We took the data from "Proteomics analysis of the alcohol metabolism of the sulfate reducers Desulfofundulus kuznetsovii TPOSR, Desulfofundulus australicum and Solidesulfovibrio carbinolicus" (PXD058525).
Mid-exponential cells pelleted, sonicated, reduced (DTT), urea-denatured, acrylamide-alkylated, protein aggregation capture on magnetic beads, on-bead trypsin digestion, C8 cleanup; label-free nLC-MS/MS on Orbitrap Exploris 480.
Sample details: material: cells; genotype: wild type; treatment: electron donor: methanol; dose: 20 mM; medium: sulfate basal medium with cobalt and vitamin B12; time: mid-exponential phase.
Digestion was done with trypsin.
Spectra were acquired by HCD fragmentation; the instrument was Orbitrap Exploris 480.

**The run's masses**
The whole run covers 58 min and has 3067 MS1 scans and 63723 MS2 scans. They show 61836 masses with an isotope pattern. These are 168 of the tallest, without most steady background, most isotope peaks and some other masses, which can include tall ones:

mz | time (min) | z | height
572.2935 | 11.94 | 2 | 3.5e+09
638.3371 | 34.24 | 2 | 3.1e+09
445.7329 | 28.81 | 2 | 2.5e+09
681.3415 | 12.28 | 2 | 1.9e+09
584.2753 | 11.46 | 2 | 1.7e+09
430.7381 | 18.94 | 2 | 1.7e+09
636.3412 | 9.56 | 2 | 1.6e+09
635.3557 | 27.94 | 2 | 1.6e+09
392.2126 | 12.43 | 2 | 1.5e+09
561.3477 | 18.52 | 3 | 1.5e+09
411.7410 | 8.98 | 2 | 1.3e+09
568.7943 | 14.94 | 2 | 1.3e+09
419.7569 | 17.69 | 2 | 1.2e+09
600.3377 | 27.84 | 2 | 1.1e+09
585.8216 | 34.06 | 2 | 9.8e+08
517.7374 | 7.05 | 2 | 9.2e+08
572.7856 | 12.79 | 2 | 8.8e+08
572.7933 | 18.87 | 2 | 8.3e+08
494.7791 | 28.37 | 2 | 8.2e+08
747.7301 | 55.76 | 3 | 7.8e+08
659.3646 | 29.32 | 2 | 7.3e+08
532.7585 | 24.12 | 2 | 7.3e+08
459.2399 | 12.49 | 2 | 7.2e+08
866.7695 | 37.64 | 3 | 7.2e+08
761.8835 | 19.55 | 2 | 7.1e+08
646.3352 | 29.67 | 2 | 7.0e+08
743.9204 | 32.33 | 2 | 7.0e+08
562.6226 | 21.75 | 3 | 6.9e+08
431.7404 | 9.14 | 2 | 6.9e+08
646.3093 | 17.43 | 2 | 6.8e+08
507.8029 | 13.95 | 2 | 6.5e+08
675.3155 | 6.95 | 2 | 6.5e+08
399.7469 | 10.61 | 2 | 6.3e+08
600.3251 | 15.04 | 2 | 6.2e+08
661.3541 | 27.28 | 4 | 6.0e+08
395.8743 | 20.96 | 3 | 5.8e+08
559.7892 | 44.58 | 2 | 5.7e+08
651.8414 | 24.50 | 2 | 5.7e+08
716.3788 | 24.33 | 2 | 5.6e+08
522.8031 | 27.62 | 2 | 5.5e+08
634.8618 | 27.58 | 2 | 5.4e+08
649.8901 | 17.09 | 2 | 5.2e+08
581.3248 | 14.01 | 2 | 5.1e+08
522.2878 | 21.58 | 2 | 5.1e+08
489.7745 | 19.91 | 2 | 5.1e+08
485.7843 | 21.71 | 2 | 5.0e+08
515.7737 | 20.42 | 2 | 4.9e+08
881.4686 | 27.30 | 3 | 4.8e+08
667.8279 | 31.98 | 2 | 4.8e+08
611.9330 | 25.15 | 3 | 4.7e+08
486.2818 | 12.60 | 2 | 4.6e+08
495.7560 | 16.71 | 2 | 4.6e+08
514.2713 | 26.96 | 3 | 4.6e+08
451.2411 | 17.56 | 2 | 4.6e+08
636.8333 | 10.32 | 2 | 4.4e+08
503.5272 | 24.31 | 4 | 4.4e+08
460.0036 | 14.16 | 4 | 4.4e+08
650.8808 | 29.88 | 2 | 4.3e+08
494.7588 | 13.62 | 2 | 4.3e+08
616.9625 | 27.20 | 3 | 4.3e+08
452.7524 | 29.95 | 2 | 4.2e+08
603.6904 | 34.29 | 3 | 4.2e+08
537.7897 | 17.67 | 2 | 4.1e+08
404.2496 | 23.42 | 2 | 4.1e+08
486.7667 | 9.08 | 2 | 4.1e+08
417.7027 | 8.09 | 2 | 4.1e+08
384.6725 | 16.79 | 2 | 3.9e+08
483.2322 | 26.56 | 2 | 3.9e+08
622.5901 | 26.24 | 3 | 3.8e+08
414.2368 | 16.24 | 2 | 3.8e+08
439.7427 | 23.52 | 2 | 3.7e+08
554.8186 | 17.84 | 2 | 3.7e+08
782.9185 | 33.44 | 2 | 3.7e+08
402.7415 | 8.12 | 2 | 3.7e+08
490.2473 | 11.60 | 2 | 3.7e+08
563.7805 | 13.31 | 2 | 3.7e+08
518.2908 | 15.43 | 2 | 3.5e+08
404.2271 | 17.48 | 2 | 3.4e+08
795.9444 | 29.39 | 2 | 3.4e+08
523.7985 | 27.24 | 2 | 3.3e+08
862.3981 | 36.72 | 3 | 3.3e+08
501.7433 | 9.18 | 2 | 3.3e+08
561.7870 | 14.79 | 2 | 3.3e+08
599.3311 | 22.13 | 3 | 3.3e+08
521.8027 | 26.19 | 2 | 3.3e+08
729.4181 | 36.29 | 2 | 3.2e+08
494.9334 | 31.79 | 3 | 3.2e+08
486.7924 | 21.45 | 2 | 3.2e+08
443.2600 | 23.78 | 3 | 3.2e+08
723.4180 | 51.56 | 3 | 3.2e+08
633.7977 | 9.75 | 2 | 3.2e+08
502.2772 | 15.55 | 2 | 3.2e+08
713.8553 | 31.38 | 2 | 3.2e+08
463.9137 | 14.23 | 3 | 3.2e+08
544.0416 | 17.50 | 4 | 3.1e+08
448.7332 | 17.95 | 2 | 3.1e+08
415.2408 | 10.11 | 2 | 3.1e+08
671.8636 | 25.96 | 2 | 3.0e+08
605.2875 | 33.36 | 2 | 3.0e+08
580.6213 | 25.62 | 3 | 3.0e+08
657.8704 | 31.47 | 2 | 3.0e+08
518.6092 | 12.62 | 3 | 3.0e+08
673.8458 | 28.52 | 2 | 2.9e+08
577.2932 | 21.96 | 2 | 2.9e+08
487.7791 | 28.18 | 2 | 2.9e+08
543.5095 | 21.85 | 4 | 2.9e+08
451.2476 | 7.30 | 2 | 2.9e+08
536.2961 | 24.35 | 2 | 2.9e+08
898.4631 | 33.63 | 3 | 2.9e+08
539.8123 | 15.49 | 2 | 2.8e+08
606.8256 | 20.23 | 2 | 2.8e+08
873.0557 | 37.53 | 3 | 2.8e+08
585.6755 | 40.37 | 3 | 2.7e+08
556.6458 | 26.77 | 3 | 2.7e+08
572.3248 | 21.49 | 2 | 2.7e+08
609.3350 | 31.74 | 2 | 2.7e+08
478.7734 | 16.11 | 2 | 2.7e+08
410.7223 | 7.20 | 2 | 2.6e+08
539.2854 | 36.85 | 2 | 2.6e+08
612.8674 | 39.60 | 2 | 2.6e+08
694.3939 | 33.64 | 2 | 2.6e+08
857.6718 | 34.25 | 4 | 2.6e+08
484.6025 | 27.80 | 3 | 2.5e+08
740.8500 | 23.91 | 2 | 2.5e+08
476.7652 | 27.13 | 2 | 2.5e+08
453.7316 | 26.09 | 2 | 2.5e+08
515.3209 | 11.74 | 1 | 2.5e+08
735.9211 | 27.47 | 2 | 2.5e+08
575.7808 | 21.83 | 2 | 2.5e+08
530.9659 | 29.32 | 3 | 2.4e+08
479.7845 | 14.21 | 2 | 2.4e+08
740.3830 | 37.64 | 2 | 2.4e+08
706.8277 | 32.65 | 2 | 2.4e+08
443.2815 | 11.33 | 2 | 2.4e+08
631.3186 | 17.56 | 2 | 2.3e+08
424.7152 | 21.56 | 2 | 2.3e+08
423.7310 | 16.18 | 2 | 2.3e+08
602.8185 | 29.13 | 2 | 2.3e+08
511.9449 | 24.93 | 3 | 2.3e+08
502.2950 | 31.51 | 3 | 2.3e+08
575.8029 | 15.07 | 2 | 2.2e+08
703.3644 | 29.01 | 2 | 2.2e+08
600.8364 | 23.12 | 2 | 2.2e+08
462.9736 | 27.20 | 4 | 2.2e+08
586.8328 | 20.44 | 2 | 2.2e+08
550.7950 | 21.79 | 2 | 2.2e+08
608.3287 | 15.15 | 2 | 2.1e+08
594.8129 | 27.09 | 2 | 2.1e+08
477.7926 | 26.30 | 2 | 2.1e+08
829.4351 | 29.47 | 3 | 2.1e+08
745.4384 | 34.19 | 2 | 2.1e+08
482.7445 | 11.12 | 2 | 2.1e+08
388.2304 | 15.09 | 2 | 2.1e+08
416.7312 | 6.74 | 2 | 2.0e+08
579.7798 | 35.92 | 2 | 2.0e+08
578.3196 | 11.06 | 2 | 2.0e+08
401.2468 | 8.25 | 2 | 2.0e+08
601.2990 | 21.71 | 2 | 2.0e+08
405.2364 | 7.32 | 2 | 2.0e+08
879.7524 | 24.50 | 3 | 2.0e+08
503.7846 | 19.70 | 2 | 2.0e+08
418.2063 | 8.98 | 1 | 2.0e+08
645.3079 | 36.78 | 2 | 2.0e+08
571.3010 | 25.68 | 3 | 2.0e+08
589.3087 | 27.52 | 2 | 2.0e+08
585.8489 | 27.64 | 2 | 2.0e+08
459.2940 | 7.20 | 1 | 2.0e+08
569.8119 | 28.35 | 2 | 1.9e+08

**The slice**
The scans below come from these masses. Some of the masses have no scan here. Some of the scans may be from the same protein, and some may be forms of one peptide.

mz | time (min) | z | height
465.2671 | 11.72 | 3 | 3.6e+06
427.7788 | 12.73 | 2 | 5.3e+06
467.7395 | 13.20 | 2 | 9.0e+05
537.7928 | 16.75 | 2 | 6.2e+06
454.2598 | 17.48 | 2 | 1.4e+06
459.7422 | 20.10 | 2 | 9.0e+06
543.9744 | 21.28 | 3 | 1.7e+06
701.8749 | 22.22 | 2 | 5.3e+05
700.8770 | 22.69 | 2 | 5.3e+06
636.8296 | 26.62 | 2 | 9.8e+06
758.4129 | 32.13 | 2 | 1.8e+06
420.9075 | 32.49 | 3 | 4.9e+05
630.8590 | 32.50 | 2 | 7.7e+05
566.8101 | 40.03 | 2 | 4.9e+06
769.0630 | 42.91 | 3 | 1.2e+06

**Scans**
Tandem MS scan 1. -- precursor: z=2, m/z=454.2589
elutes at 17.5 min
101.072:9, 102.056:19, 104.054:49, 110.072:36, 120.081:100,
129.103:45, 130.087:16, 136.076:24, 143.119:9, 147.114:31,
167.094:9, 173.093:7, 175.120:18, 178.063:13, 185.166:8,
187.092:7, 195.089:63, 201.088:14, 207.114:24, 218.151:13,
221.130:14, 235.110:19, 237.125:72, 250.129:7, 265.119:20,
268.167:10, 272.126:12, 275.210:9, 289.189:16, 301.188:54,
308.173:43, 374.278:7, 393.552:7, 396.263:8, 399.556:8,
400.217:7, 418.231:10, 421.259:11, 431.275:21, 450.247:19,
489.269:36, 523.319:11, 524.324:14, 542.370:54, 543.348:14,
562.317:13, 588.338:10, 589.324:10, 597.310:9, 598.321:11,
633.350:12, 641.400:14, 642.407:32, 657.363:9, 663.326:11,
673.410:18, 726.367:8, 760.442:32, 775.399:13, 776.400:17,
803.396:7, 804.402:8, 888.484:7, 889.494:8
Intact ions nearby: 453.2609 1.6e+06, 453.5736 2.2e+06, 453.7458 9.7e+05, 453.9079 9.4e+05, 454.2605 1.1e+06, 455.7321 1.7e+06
What it could be:
1. FSMPAVKK (0.99)
Source protein: Mobilization protein (C3Y92_20595, A0A4P6HVX8, Solidesulfovibrio carbinolicus)
Peak annotations:
- 104.054: imm M
- 120.081: imm F
- 129.103: y1-H2O
- 130.087: y1-NH3
- 147.114: y1
- 207.114: a2
- 235.110: b2
- 268.167: internal-PAV
- 275.210: y2
- 374.278: y3
- 396.263: internal-PAVK
- 542.370: y5
- 673.410: y6
- 760.442: y7

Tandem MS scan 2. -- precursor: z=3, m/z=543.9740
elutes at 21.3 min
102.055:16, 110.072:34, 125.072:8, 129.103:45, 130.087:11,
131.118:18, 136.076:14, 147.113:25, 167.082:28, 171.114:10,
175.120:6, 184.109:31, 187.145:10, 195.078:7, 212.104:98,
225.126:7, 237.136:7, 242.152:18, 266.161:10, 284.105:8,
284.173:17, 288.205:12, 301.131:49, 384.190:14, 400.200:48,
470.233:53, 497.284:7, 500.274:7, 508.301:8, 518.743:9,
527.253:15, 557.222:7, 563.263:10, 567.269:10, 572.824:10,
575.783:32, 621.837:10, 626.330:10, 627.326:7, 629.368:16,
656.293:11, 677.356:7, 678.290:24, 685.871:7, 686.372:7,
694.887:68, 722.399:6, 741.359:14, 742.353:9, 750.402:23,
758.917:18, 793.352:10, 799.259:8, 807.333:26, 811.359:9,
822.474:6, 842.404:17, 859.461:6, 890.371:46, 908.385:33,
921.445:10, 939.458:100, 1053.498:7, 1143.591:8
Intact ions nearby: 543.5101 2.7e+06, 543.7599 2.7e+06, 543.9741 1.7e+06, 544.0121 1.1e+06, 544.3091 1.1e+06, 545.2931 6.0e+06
What it could be:
1. LQMLEERLENKVK (0.99)
Source protein: Mobilization protein (C3Y92_20595, A0A4P6HVX8, Solidesulfovibrio carbinolicus)
Peak annotations:
- 102.055: imm E
- 129.103: y1-H2O
- 130.087: y1-NH3
- 147.113: y1
- 225.126: b2-NH3
- 242.152: b2
- 508.301: y8++
- 572.824: y9++
- 629.368: y10++
- 686.372: y11-NH3++
- 694.887: y11++
- 750.402: y12-NH3++
- 758.917: y12++
Another precursor seems to contribute: YHVYDETIPNPTDENVHK, charge 4, m/z 543.51; its peaks: y2 284.173, b2 301.131, b3 400.200, y4 497.284, b4 563.263, y5 626.330, b5 678.290, y6 741.359, b6 807.333, y7 842.404, b7 908.385, y8 939.458, y9 1053.498

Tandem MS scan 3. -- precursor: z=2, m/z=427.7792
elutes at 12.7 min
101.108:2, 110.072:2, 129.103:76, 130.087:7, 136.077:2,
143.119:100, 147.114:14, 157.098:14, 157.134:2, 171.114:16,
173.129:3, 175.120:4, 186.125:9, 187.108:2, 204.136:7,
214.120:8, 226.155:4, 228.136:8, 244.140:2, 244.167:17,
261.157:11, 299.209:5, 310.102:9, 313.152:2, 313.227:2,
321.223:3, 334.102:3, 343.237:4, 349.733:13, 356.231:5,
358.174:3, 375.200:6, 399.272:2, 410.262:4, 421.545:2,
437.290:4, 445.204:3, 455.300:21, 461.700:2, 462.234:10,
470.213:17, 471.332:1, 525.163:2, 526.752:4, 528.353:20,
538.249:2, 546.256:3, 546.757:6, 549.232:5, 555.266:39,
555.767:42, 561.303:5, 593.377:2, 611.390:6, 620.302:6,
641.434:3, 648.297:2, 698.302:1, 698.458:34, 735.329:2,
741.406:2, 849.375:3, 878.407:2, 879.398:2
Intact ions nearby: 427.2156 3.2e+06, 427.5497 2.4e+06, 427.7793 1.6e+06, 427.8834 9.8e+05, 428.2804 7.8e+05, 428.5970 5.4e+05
What it could be:
1. GVGIGKVPK (0.99)
Source protein: HlyD family secretion protein (C3Y92_01720, A0A4P6HHR7, Solidesulfovibrio carbinolicus)
Peak annotations:
- 101.108: imm K
- 129.103: a2
- 130.087: y1-NH3
- 147.114: y1
- 157.098: b2
- 186.125: a3
- 214.120: b3
- 226.155: y2-H2O
- 228.136: internal-GIG
- 244.167: y2
- 299.209: internal-IGK
- 321.223: y6++
- 343.237: y3
- 349.733: y7++
- 356.231: internal-GIGK
- 399.272: y8++
- 471.332: y4
- 528.353: y5
- 593.377: b7-H2O
- 611.390: b7
- 641.434: y6
- 698.458: y7

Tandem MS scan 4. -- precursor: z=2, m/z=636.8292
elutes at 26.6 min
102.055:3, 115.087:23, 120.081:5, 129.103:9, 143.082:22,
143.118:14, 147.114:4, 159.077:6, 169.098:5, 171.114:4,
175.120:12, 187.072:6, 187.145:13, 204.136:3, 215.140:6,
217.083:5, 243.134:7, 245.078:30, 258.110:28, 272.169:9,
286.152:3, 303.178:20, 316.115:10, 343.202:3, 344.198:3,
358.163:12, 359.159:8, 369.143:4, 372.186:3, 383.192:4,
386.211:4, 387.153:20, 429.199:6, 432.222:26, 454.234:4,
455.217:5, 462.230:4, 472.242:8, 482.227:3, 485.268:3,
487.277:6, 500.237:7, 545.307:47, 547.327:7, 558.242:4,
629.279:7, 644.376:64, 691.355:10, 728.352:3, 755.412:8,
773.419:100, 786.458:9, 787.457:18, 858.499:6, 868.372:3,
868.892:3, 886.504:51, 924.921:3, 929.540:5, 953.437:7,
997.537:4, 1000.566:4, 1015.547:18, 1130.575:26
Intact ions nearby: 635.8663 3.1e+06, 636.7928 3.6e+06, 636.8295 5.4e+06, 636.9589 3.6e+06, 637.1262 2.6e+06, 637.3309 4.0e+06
What it could be:
1. AADELEVIEQR (0.99)
Source protein: Mobilization protein (C3Y92_20595, A0A4P6HVX8, Solidesulfovibrio carbinolicus)
Peak annotations:
- 102.055: imm E
- 115.087: a2
- 143.082: b2
- 159.077: internal-AD-CO
- 175.120: y1
- 187.072: internal-AD
- 215.140: internal-EL-CO
- 217.083: internal-DE-CO
- 243.134: internal-EL
- 245.078: internal-DE
- 258.110: b3
- 286.152: y2-NH3
- 303.178: y2
- 316.115: internal-ADE
- 358.163: internal-DEL
- 359.159: a4
- 369.143: b4-H2O
- 387.153: b4
- 429.199: internal-ADEL
- 432.222: y3
- 472.242: a5
- 482.227: b5-H2O
- 500.237: b5
- 545.307: y4
- 629.279: b6
- 644.376: y5
- 728.352: b7
- 755.412: y6-H2O
- 773.419: y6
- 886.504: y7
- 997.537: y8-H2O
- 1015.547: y8
- 1130.575: y9

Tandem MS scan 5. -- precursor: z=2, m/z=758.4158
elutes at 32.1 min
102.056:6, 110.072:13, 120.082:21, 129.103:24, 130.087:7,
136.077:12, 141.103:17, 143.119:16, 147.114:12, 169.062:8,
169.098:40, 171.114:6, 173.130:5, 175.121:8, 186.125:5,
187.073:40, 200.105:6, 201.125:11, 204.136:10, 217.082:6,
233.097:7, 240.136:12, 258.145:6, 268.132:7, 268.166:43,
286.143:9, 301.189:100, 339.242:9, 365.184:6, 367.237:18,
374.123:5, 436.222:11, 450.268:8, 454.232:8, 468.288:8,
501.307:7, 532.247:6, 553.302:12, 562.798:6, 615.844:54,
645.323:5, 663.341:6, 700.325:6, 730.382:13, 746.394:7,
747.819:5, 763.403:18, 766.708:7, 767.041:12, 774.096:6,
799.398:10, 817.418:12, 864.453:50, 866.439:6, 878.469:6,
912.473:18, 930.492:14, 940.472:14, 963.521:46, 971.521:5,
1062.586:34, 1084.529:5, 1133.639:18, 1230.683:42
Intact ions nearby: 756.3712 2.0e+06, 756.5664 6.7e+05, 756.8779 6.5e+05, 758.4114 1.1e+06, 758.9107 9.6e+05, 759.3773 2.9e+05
What it could be:
1. EGVPAVVTFDSIPGK (0.99)
Source protein: HlyD family secretion protein (C3Y92_01720, A0A4P6HHR7, Solidesulfovibrio carbinolicus)
Peak annotations:
- 102.056: a1
- 120.082: imm F
- 129.103: y1-H2O
- 130.087: y1-NH3
- 141.103: internal-PA-CO
- 143.119: internal-AV-CO
- 147.114: y1
- 169.062: b2-H2O
- 169.098: internal-PA
- 171.114: internal-AV
- 173.130: internal-VT-CO
- 186.125: y2-H2O
- 187.073: b2
- 201.125: internal-VT
- 204.136: y2
- 258.145: a3
- 268.132: b3-H2O
- 268.166: internal-VPA
- 286.143: b3
- 301.189: y3
- 365.184: b4-H2O
- 367.237: internal-VPAV
- 436.222: b5-H2O
- 454.232: b5
- 468.288: internal-PAVVT
- 501.307: y5
- 553.302: b6
- 615.844: y12++
- 763.403: y7
- 864.453: y8
- 963.521: y9
- 1062.586: y10
- 1084.529: b11-H2O
- 1230.683: y12

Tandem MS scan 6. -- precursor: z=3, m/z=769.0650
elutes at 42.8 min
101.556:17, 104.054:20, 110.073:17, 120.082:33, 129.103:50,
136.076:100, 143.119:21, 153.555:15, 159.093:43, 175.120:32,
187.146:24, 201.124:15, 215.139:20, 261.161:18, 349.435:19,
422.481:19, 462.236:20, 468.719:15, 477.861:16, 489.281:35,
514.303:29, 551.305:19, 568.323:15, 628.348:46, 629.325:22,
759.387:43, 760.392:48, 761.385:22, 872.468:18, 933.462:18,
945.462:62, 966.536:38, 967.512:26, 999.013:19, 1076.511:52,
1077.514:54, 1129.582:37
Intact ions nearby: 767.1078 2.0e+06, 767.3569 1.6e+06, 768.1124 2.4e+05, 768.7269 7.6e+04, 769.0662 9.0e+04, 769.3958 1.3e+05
What it could be:
1. DGIIKAPVDGYVMWMNPELR at M+1 (0.90)
Source protein: HlyD family secretion protein (C3Y92_01720, A0A4P6HHR7, Solidesulfovibrio carbinolicus)
Peak annotations:
- 104.054: imm M
- 136.076: imm Y
- 159.093: imm W
- 175.120: y1
- 514.303: y4
- 628.348: y5
- 759.387: y6
- 760.392: y6 13C
- 945.462: y7
- 966.536: b10
- 1076.511: y8
- 1077.514: y8 13C
- 1129.582: b11

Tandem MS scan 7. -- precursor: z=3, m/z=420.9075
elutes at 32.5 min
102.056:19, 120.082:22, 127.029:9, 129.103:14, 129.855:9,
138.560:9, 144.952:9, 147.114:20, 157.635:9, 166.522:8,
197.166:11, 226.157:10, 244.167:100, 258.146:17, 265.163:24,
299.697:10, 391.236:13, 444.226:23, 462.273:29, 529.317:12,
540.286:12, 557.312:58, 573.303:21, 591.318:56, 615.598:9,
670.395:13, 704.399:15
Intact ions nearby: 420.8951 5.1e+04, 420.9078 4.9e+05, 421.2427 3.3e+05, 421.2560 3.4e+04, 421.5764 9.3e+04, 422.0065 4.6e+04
What it could be:
1. KEWILEAFPK (0.99)
Source protein: Mobilization protein (C3Y92_20595, A0A4P6HVX8, Solidesulfovibrio carbinolicus)
Peak annotations:
- 102.056: imm E
- 120.082: imm F
- 129.103: y1-H2O
- 147.114: y1
- 226.157: y2-H2O
- 244.167: y2
- 258.146: b2
- 391.236: y3
- 444.226: b3
- 462.273: y4
- 529.317: a4
- 540.286: b4-NH3
- 557.312: b4
- 573.303: y5-H2O
- 591.318: y5
- 670.395: b5
- 704.399: y6

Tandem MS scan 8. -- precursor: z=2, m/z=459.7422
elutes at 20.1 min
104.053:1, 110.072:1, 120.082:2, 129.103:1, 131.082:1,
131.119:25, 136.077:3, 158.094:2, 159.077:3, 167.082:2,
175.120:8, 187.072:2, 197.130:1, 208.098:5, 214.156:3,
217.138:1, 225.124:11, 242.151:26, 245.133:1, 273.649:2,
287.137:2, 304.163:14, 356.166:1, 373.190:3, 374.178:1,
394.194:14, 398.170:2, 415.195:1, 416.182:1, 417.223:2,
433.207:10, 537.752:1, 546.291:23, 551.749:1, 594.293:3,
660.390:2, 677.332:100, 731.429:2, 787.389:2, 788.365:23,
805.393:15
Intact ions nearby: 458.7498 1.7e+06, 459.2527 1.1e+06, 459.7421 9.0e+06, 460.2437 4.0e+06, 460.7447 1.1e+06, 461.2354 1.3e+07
What it could be:
1. LQMLEER (0.98)
Source protein: Mobilization protein (C3Y92_20595, A0A4P6HVX8, Solidesulfovibrio carbinolicus)
Peak annotations:
- 104.053: imm M
- 158.094: y1-NH3
- 175.120: y1
- 214.156: a2
- 217.138: internal-ML-CO
- 225.124: b2-NH3
- 242.151: b2
- 245.133: internal-ML
- 273.649: y4++
- 287.137: y2-NH3
- 304.163: y2
- 356.166: b3-NH3
- 373.190: b3
- 374.178: internal-MLE
- 394.194: y6-H2O++
- 415.195: y3-H2O
- 416.182: y3-NH3
- 433.207: y3
- 546.291: y4
- 677.332: y5
- 787.389: y6-H2O
- 788.365: y6-NH3
- 805.393: y6

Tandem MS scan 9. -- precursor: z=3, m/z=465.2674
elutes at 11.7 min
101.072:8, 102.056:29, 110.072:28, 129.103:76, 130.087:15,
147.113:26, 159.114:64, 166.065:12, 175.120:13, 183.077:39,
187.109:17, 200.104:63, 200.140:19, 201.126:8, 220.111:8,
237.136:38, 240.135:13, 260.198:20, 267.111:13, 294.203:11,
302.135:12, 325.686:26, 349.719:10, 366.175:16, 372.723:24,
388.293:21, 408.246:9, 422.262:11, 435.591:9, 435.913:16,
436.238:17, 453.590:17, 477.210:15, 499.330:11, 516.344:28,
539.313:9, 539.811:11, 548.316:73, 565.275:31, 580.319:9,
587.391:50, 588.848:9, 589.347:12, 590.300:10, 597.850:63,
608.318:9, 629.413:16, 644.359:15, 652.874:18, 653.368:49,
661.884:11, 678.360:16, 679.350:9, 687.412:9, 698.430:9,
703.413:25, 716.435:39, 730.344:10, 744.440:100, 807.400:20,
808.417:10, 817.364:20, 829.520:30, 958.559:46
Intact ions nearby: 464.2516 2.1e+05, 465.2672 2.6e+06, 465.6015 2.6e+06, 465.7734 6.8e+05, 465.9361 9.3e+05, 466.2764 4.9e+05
What it could be:
1. AQVHEIEAQKLK (0.99)
Source protein: HlyD family secretion protein (C3Y92_01720, A0A4P6HHR7, Solidesulfovibrio carbinolicus)
Peak annotations:
- 101.072: imm Q
- 102.056: imm E
- 110.072: imm H
- 129.103: y1-H2O
- 130.087: y1-NH3
- 147.113: y1
- 183.077: b2-NH3
- 200.104: b2
- 237.136: internal-VH
- 260.198: y2
- 267.111: internal-HE
- 294.203: y5++
- 349.719: y6-H2O++
- 388.293: y3
- 436.238: b4
- 499.330: y4-NH3
- 516.344: y4
- 539.313: y9-H2O++
- 539.811: y9-H2O++ 13C
- 548.316: y9++
- 565.275: b5
- 587.391: y5
- 588.848: y10-H2O++
- 589.347: y10-H2O++ 13C
- 597.850: y10++
- 652.874: y11-H2O++
- 653.368: y11-NH3++
- 661.884: y11++
- 678.360: b6
- 698.430: y6-H2O
- 716.435: y6
- 807.400: b7
- 829.520: y7
- 958.559: y8

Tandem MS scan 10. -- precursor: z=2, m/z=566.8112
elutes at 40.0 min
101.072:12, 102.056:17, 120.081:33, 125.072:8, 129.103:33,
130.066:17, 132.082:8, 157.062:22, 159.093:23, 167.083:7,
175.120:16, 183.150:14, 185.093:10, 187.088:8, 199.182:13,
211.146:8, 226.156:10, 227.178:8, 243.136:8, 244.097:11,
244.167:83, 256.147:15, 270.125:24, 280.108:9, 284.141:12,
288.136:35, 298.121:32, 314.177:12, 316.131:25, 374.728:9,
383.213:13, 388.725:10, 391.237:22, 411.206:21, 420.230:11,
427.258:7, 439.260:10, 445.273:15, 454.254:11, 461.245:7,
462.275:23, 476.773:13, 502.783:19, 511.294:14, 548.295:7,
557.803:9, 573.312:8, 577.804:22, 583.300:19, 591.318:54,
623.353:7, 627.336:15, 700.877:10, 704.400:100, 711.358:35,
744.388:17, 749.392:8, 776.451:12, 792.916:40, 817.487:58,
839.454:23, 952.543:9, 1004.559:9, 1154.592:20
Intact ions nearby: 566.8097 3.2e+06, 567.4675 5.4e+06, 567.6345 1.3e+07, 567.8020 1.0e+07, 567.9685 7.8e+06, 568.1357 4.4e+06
Compared with scan 7, this peptide measures about 128.09 Da lighter. Shared peaks include scan 7's y2, y3, y4, y5 and y6. Shifted by that mass: scan 7's b3 to 316.131 (b2 here).
What it could be:
1. EWILEAFPK (0.99)
Source protein: Mobilization protein (C3Y92_20595, A0A4P6HVX8, Solidesulfovibrio carbinolicus)
Peak annotations:
- 102.056: a1
- 120.081: imm F
- 129.103: y1-H2O
- 159.093: imm W
- 199.182: internal-IL-CO
- 226.156: y2-H2O
- 227.178: internal-IL
- 243.136: internal-LE
- 244.167: y2
- 288.136: a2
- 298.121: b2-H2O
- 316.131: b2
- 391.237: y3
- 411.206: b3-H2O
- 427.258: internal-ILEA
- 461.245: internal-LEAF
- 462.275: y4
- 557.803: precursor-H2O++
- 573.312: y5-H2O
- 591.318: y5
- 704.400: y6
- 817.487: y7

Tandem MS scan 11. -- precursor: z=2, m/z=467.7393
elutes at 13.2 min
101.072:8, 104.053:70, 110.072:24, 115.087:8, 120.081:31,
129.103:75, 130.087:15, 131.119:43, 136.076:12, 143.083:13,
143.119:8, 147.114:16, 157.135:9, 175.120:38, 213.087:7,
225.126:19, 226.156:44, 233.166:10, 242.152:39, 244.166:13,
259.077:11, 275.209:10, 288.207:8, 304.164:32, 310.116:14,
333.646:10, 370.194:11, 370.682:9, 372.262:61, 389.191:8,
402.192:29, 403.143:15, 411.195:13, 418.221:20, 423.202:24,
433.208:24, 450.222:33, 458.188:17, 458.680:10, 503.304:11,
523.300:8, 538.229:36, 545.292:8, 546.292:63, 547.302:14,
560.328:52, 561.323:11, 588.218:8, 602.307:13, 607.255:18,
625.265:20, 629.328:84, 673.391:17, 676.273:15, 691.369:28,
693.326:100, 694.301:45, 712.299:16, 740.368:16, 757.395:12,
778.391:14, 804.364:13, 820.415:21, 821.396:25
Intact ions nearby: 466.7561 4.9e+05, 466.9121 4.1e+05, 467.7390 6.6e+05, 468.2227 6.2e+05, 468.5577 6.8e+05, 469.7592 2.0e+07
Relative to scan 8, the neutral mass is about 15.99 Da heavier. The peaks in common include that scan's b2, y1, y2, y3 and y4. Shifted by that mass: scan 8's b3 to 389.191, y5 to 693.326, y6 to 821.396.
What it could be:
1. LQM[Oxidation]LEER (0.99)
Source protein: Mobilization protein (C3Y92_20595, A0A4P6HVX8, Solidesulfovibrio carbinolicus)
Peak annotations:
- 101.072: imm Q
- 104.053: imm M
- 175.120: y1
- 225.126: b2-NH3
- 242.152: b2
- 304.164: y2
- 389.191: b3
- 402.192: y6-H2O++
- 411.195: y6++
- 433.208: y3
- 546.292: y4
- 629.328: y5-CH4SO
- 693.326: y5
- 757.395: y6-CH4SO
- 804.364: y6-NH3
- 821.396: y6

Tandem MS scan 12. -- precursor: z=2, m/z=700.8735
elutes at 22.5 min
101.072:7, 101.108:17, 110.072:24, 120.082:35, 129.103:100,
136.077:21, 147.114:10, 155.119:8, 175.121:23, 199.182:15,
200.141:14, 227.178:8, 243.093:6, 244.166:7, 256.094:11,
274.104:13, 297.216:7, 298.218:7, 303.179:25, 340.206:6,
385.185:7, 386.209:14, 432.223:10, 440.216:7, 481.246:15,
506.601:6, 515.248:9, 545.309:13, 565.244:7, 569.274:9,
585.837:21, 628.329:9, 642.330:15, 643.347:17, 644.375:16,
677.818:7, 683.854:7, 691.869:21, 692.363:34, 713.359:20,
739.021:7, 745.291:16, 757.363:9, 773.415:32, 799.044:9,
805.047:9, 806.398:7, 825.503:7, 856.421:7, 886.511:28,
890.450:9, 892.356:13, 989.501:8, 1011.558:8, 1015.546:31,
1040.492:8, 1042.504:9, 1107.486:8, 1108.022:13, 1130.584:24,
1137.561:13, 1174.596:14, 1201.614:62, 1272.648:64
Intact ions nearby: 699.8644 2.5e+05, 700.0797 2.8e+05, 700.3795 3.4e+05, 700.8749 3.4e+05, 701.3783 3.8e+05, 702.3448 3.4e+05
Compared with scan 4, this peptide measures about 128.09 Da heavier. The peaks in common include that scan's y2, y3, y4, y5, y6, y7, y8 and y9. Shifted by that mass: scan 4's b4 to 515.248 (b5 here), b5 to 628.329 (b6 here), b6 to 757.363 (b7 here).
What it could be:
1. KAADELEVIEQR (0.99)
Source protein: Mobilization protein (C3Y92_20595, A0A4P6HVX8, Solidesulfovibrio carbinolicus)
Peak annotations:
- 101.072: imm Q
- 101.108: a1
- 175.121: y1
- 200.141: b2
- 303.179: y2
- 386.209: b4
- 432.223: y3
- 515.248: b5
- 545.309: y4
- 628.329: b6
- 644.375: y5
- 691.869: precursor-H2O++
- 692.363: precursor-NH3++
- 757.363: b7
- 773.415: y6
- 886.511: y7
- 1015.546: y8
- 1130.584: y9
- 1201.614: y10
- 1272.648: y11

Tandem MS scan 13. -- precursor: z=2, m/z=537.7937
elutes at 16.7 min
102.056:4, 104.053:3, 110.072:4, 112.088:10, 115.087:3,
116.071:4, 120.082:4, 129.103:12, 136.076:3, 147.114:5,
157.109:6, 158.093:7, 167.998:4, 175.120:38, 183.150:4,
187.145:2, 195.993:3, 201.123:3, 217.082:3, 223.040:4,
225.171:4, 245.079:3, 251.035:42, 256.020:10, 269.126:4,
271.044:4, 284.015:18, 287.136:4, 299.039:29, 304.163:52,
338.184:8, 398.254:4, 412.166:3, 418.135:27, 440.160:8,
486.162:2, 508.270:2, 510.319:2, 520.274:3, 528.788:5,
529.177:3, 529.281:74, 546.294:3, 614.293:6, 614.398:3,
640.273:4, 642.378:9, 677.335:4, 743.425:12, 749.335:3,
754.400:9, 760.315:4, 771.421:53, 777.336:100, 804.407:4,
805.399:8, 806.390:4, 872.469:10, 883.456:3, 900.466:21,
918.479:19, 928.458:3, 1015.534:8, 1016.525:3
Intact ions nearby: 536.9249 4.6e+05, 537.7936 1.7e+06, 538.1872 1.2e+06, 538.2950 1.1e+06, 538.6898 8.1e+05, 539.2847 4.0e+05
Against scan 8, this peptide measures about 156.10 Da heavier. The peaks in common include scan 8's y1, y2, y4, y5 and y6. Moved by the same mass: that scan's b2 to 398.254 (b3 here).
What it could be:
1. RLQMLEER (0.99)
Source protein: Mobilization protein (C3Y92_20595, A0A4P6HVX8, Solidesulfovibrio carbinolicus)
Peak annotations:
- 102.056: imm E
- 104.053: imm M
- 112.088: imm R-NH3
- 157.109: y1-H2O
- 158.093: y1-NH3
- 175.120: y1
- 287.136: y2-NH3
- 304.163: y2
- 398.254: b3
- 528.788: precursor-H2O++
- 529.281: precursor-NH3++
- 546.294: y4
- 642.378: b5
- 677.335: y5
- 743.425: a6
- 754.400: b6-NH3
- 771.421: b6
- 805.399: y6
- 872.469: a7
- 900.466: b7
- 918.479: y7

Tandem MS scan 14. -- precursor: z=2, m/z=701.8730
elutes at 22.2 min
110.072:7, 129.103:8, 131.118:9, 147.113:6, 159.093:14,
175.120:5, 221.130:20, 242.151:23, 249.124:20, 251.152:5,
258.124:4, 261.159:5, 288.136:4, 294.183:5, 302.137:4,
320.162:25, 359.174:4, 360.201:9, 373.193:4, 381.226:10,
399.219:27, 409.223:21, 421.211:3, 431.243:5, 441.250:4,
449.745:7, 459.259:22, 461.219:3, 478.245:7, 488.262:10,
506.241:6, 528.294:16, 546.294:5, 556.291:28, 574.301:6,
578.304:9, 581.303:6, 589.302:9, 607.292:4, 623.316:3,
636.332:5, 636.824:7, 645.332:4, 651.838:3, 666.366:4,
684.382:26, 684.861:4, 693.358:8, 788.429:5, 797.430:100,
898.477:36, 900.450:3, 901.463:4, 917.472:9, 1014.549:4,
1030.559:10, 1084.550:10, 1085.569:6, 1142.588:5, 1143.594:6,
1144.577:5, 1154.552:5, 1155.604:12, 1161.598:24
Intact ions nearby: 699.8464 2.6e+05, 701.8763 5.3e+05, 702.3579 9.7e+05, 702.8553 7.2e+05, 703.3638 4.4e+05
Relative to scan 2, the neutral mass is about 227.17 Da lighter. Recurring here: that scan's b2 and y1. Moved by the same mass, divided by the ion's charge: scan 2's y11++ to 581.303 (y9++ here), y12++ to 645.332 (y10++ here).
What it could be:
1. LQMLEERLENK (0.99)
Source protein: Mobilization protein (C3Y92_20595, A0A4P6HVX8, Solidesulfovibrio carbinolicus)
Peak annotations:
- 129.103: y1-H2O
- 147.113: y1
- 242.151: b2
- 261.159: y2
- 373.193: b3
- 581.303: y9++
- 636.332: y10-H2O++
- 636.824: y10-NH3++
- 645.332: y10++
- 693.358: precursor-NH3++
- 788.429: y6
- 917.472: y7
- 1030.559: y8
- 1142.588: b9
- 1143.594: y9-H2O
- 1144.577: y9-NH3
- 1161.598: y9

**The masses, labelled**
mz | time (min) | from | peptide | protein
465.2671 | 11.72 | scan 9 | AQVHEIEAQKLK | HlyD family secretion protein (A0A4P6HHR7)
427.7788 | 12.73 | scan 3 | GVGIGKVPK | HlyD family secretion protein (A0A4P6HHR7)
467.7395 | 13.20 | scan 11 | LQM[Oxidation]LEER | Mobilization protein (A0A4P6HVX8)
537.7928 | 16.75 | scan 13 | RLQMLEER | Mobilization protein (A0A4P6HVX8)
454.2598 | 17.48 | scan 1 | FSMPAVKK | Mobilization protein (A0A4P6HVX8)
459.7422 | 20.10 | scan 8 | LQMLEER | Mobilization protein (A0A4P6HVX8)
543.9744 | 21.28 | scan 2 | LQMLEERLENKVK | Mobilization protein (A0A4P6HVX8)
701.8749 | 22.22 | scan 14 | LQMLEERLENK | Mobilization protein (A0A4P6HVX8)
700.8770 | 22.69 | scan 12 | KAADELEVIEQR | Mobilization protein (A0A4P6HVX8)
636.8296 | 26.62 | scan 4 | AADELEVIEQR | Mobilization protein (A0A4P6HVX8)
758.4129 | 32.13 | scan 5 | EGVPAVVTFDSIPGK | HlyD family secretion protein (A0A4P6HHR7)
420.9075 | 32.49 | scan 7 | KEWILEAFPK | Mobilization protein (A0A4P6HVX8)
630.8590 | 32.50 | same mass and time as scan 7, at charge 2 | KEWILEAFPK | Mobilization protein (A0A4P6HVX8)
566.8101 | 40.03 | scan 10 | EWILEAFPK | Mobilization protein (A0A4P6HVX8)
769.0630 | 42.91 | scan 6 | DGIIKAPVDGYVMWMNPELR at M+1 | HlyD family secretion protein (A0A4P6HHR7)

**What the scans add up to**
- Scans 1, 2, 4, 7, 8, 10, 11, 12, 13 and 14: 9 peptides of Mobilization protein (C3Y92_20595, A0A4P6HVX8, Solidesulfovibrio carbinolicus). These scans cover residues 8-21, 25-36 and 68-84 of its 102 residues.
- Scans 3, 5, 6 and 9: 4 peptides of HlyD family secretion protein (C3Y92_01720, A0A4P6HHR7, Solidesulfovibrio carbinolicus). These scans cover residues 183-211 and 235-261 of its 312 residues.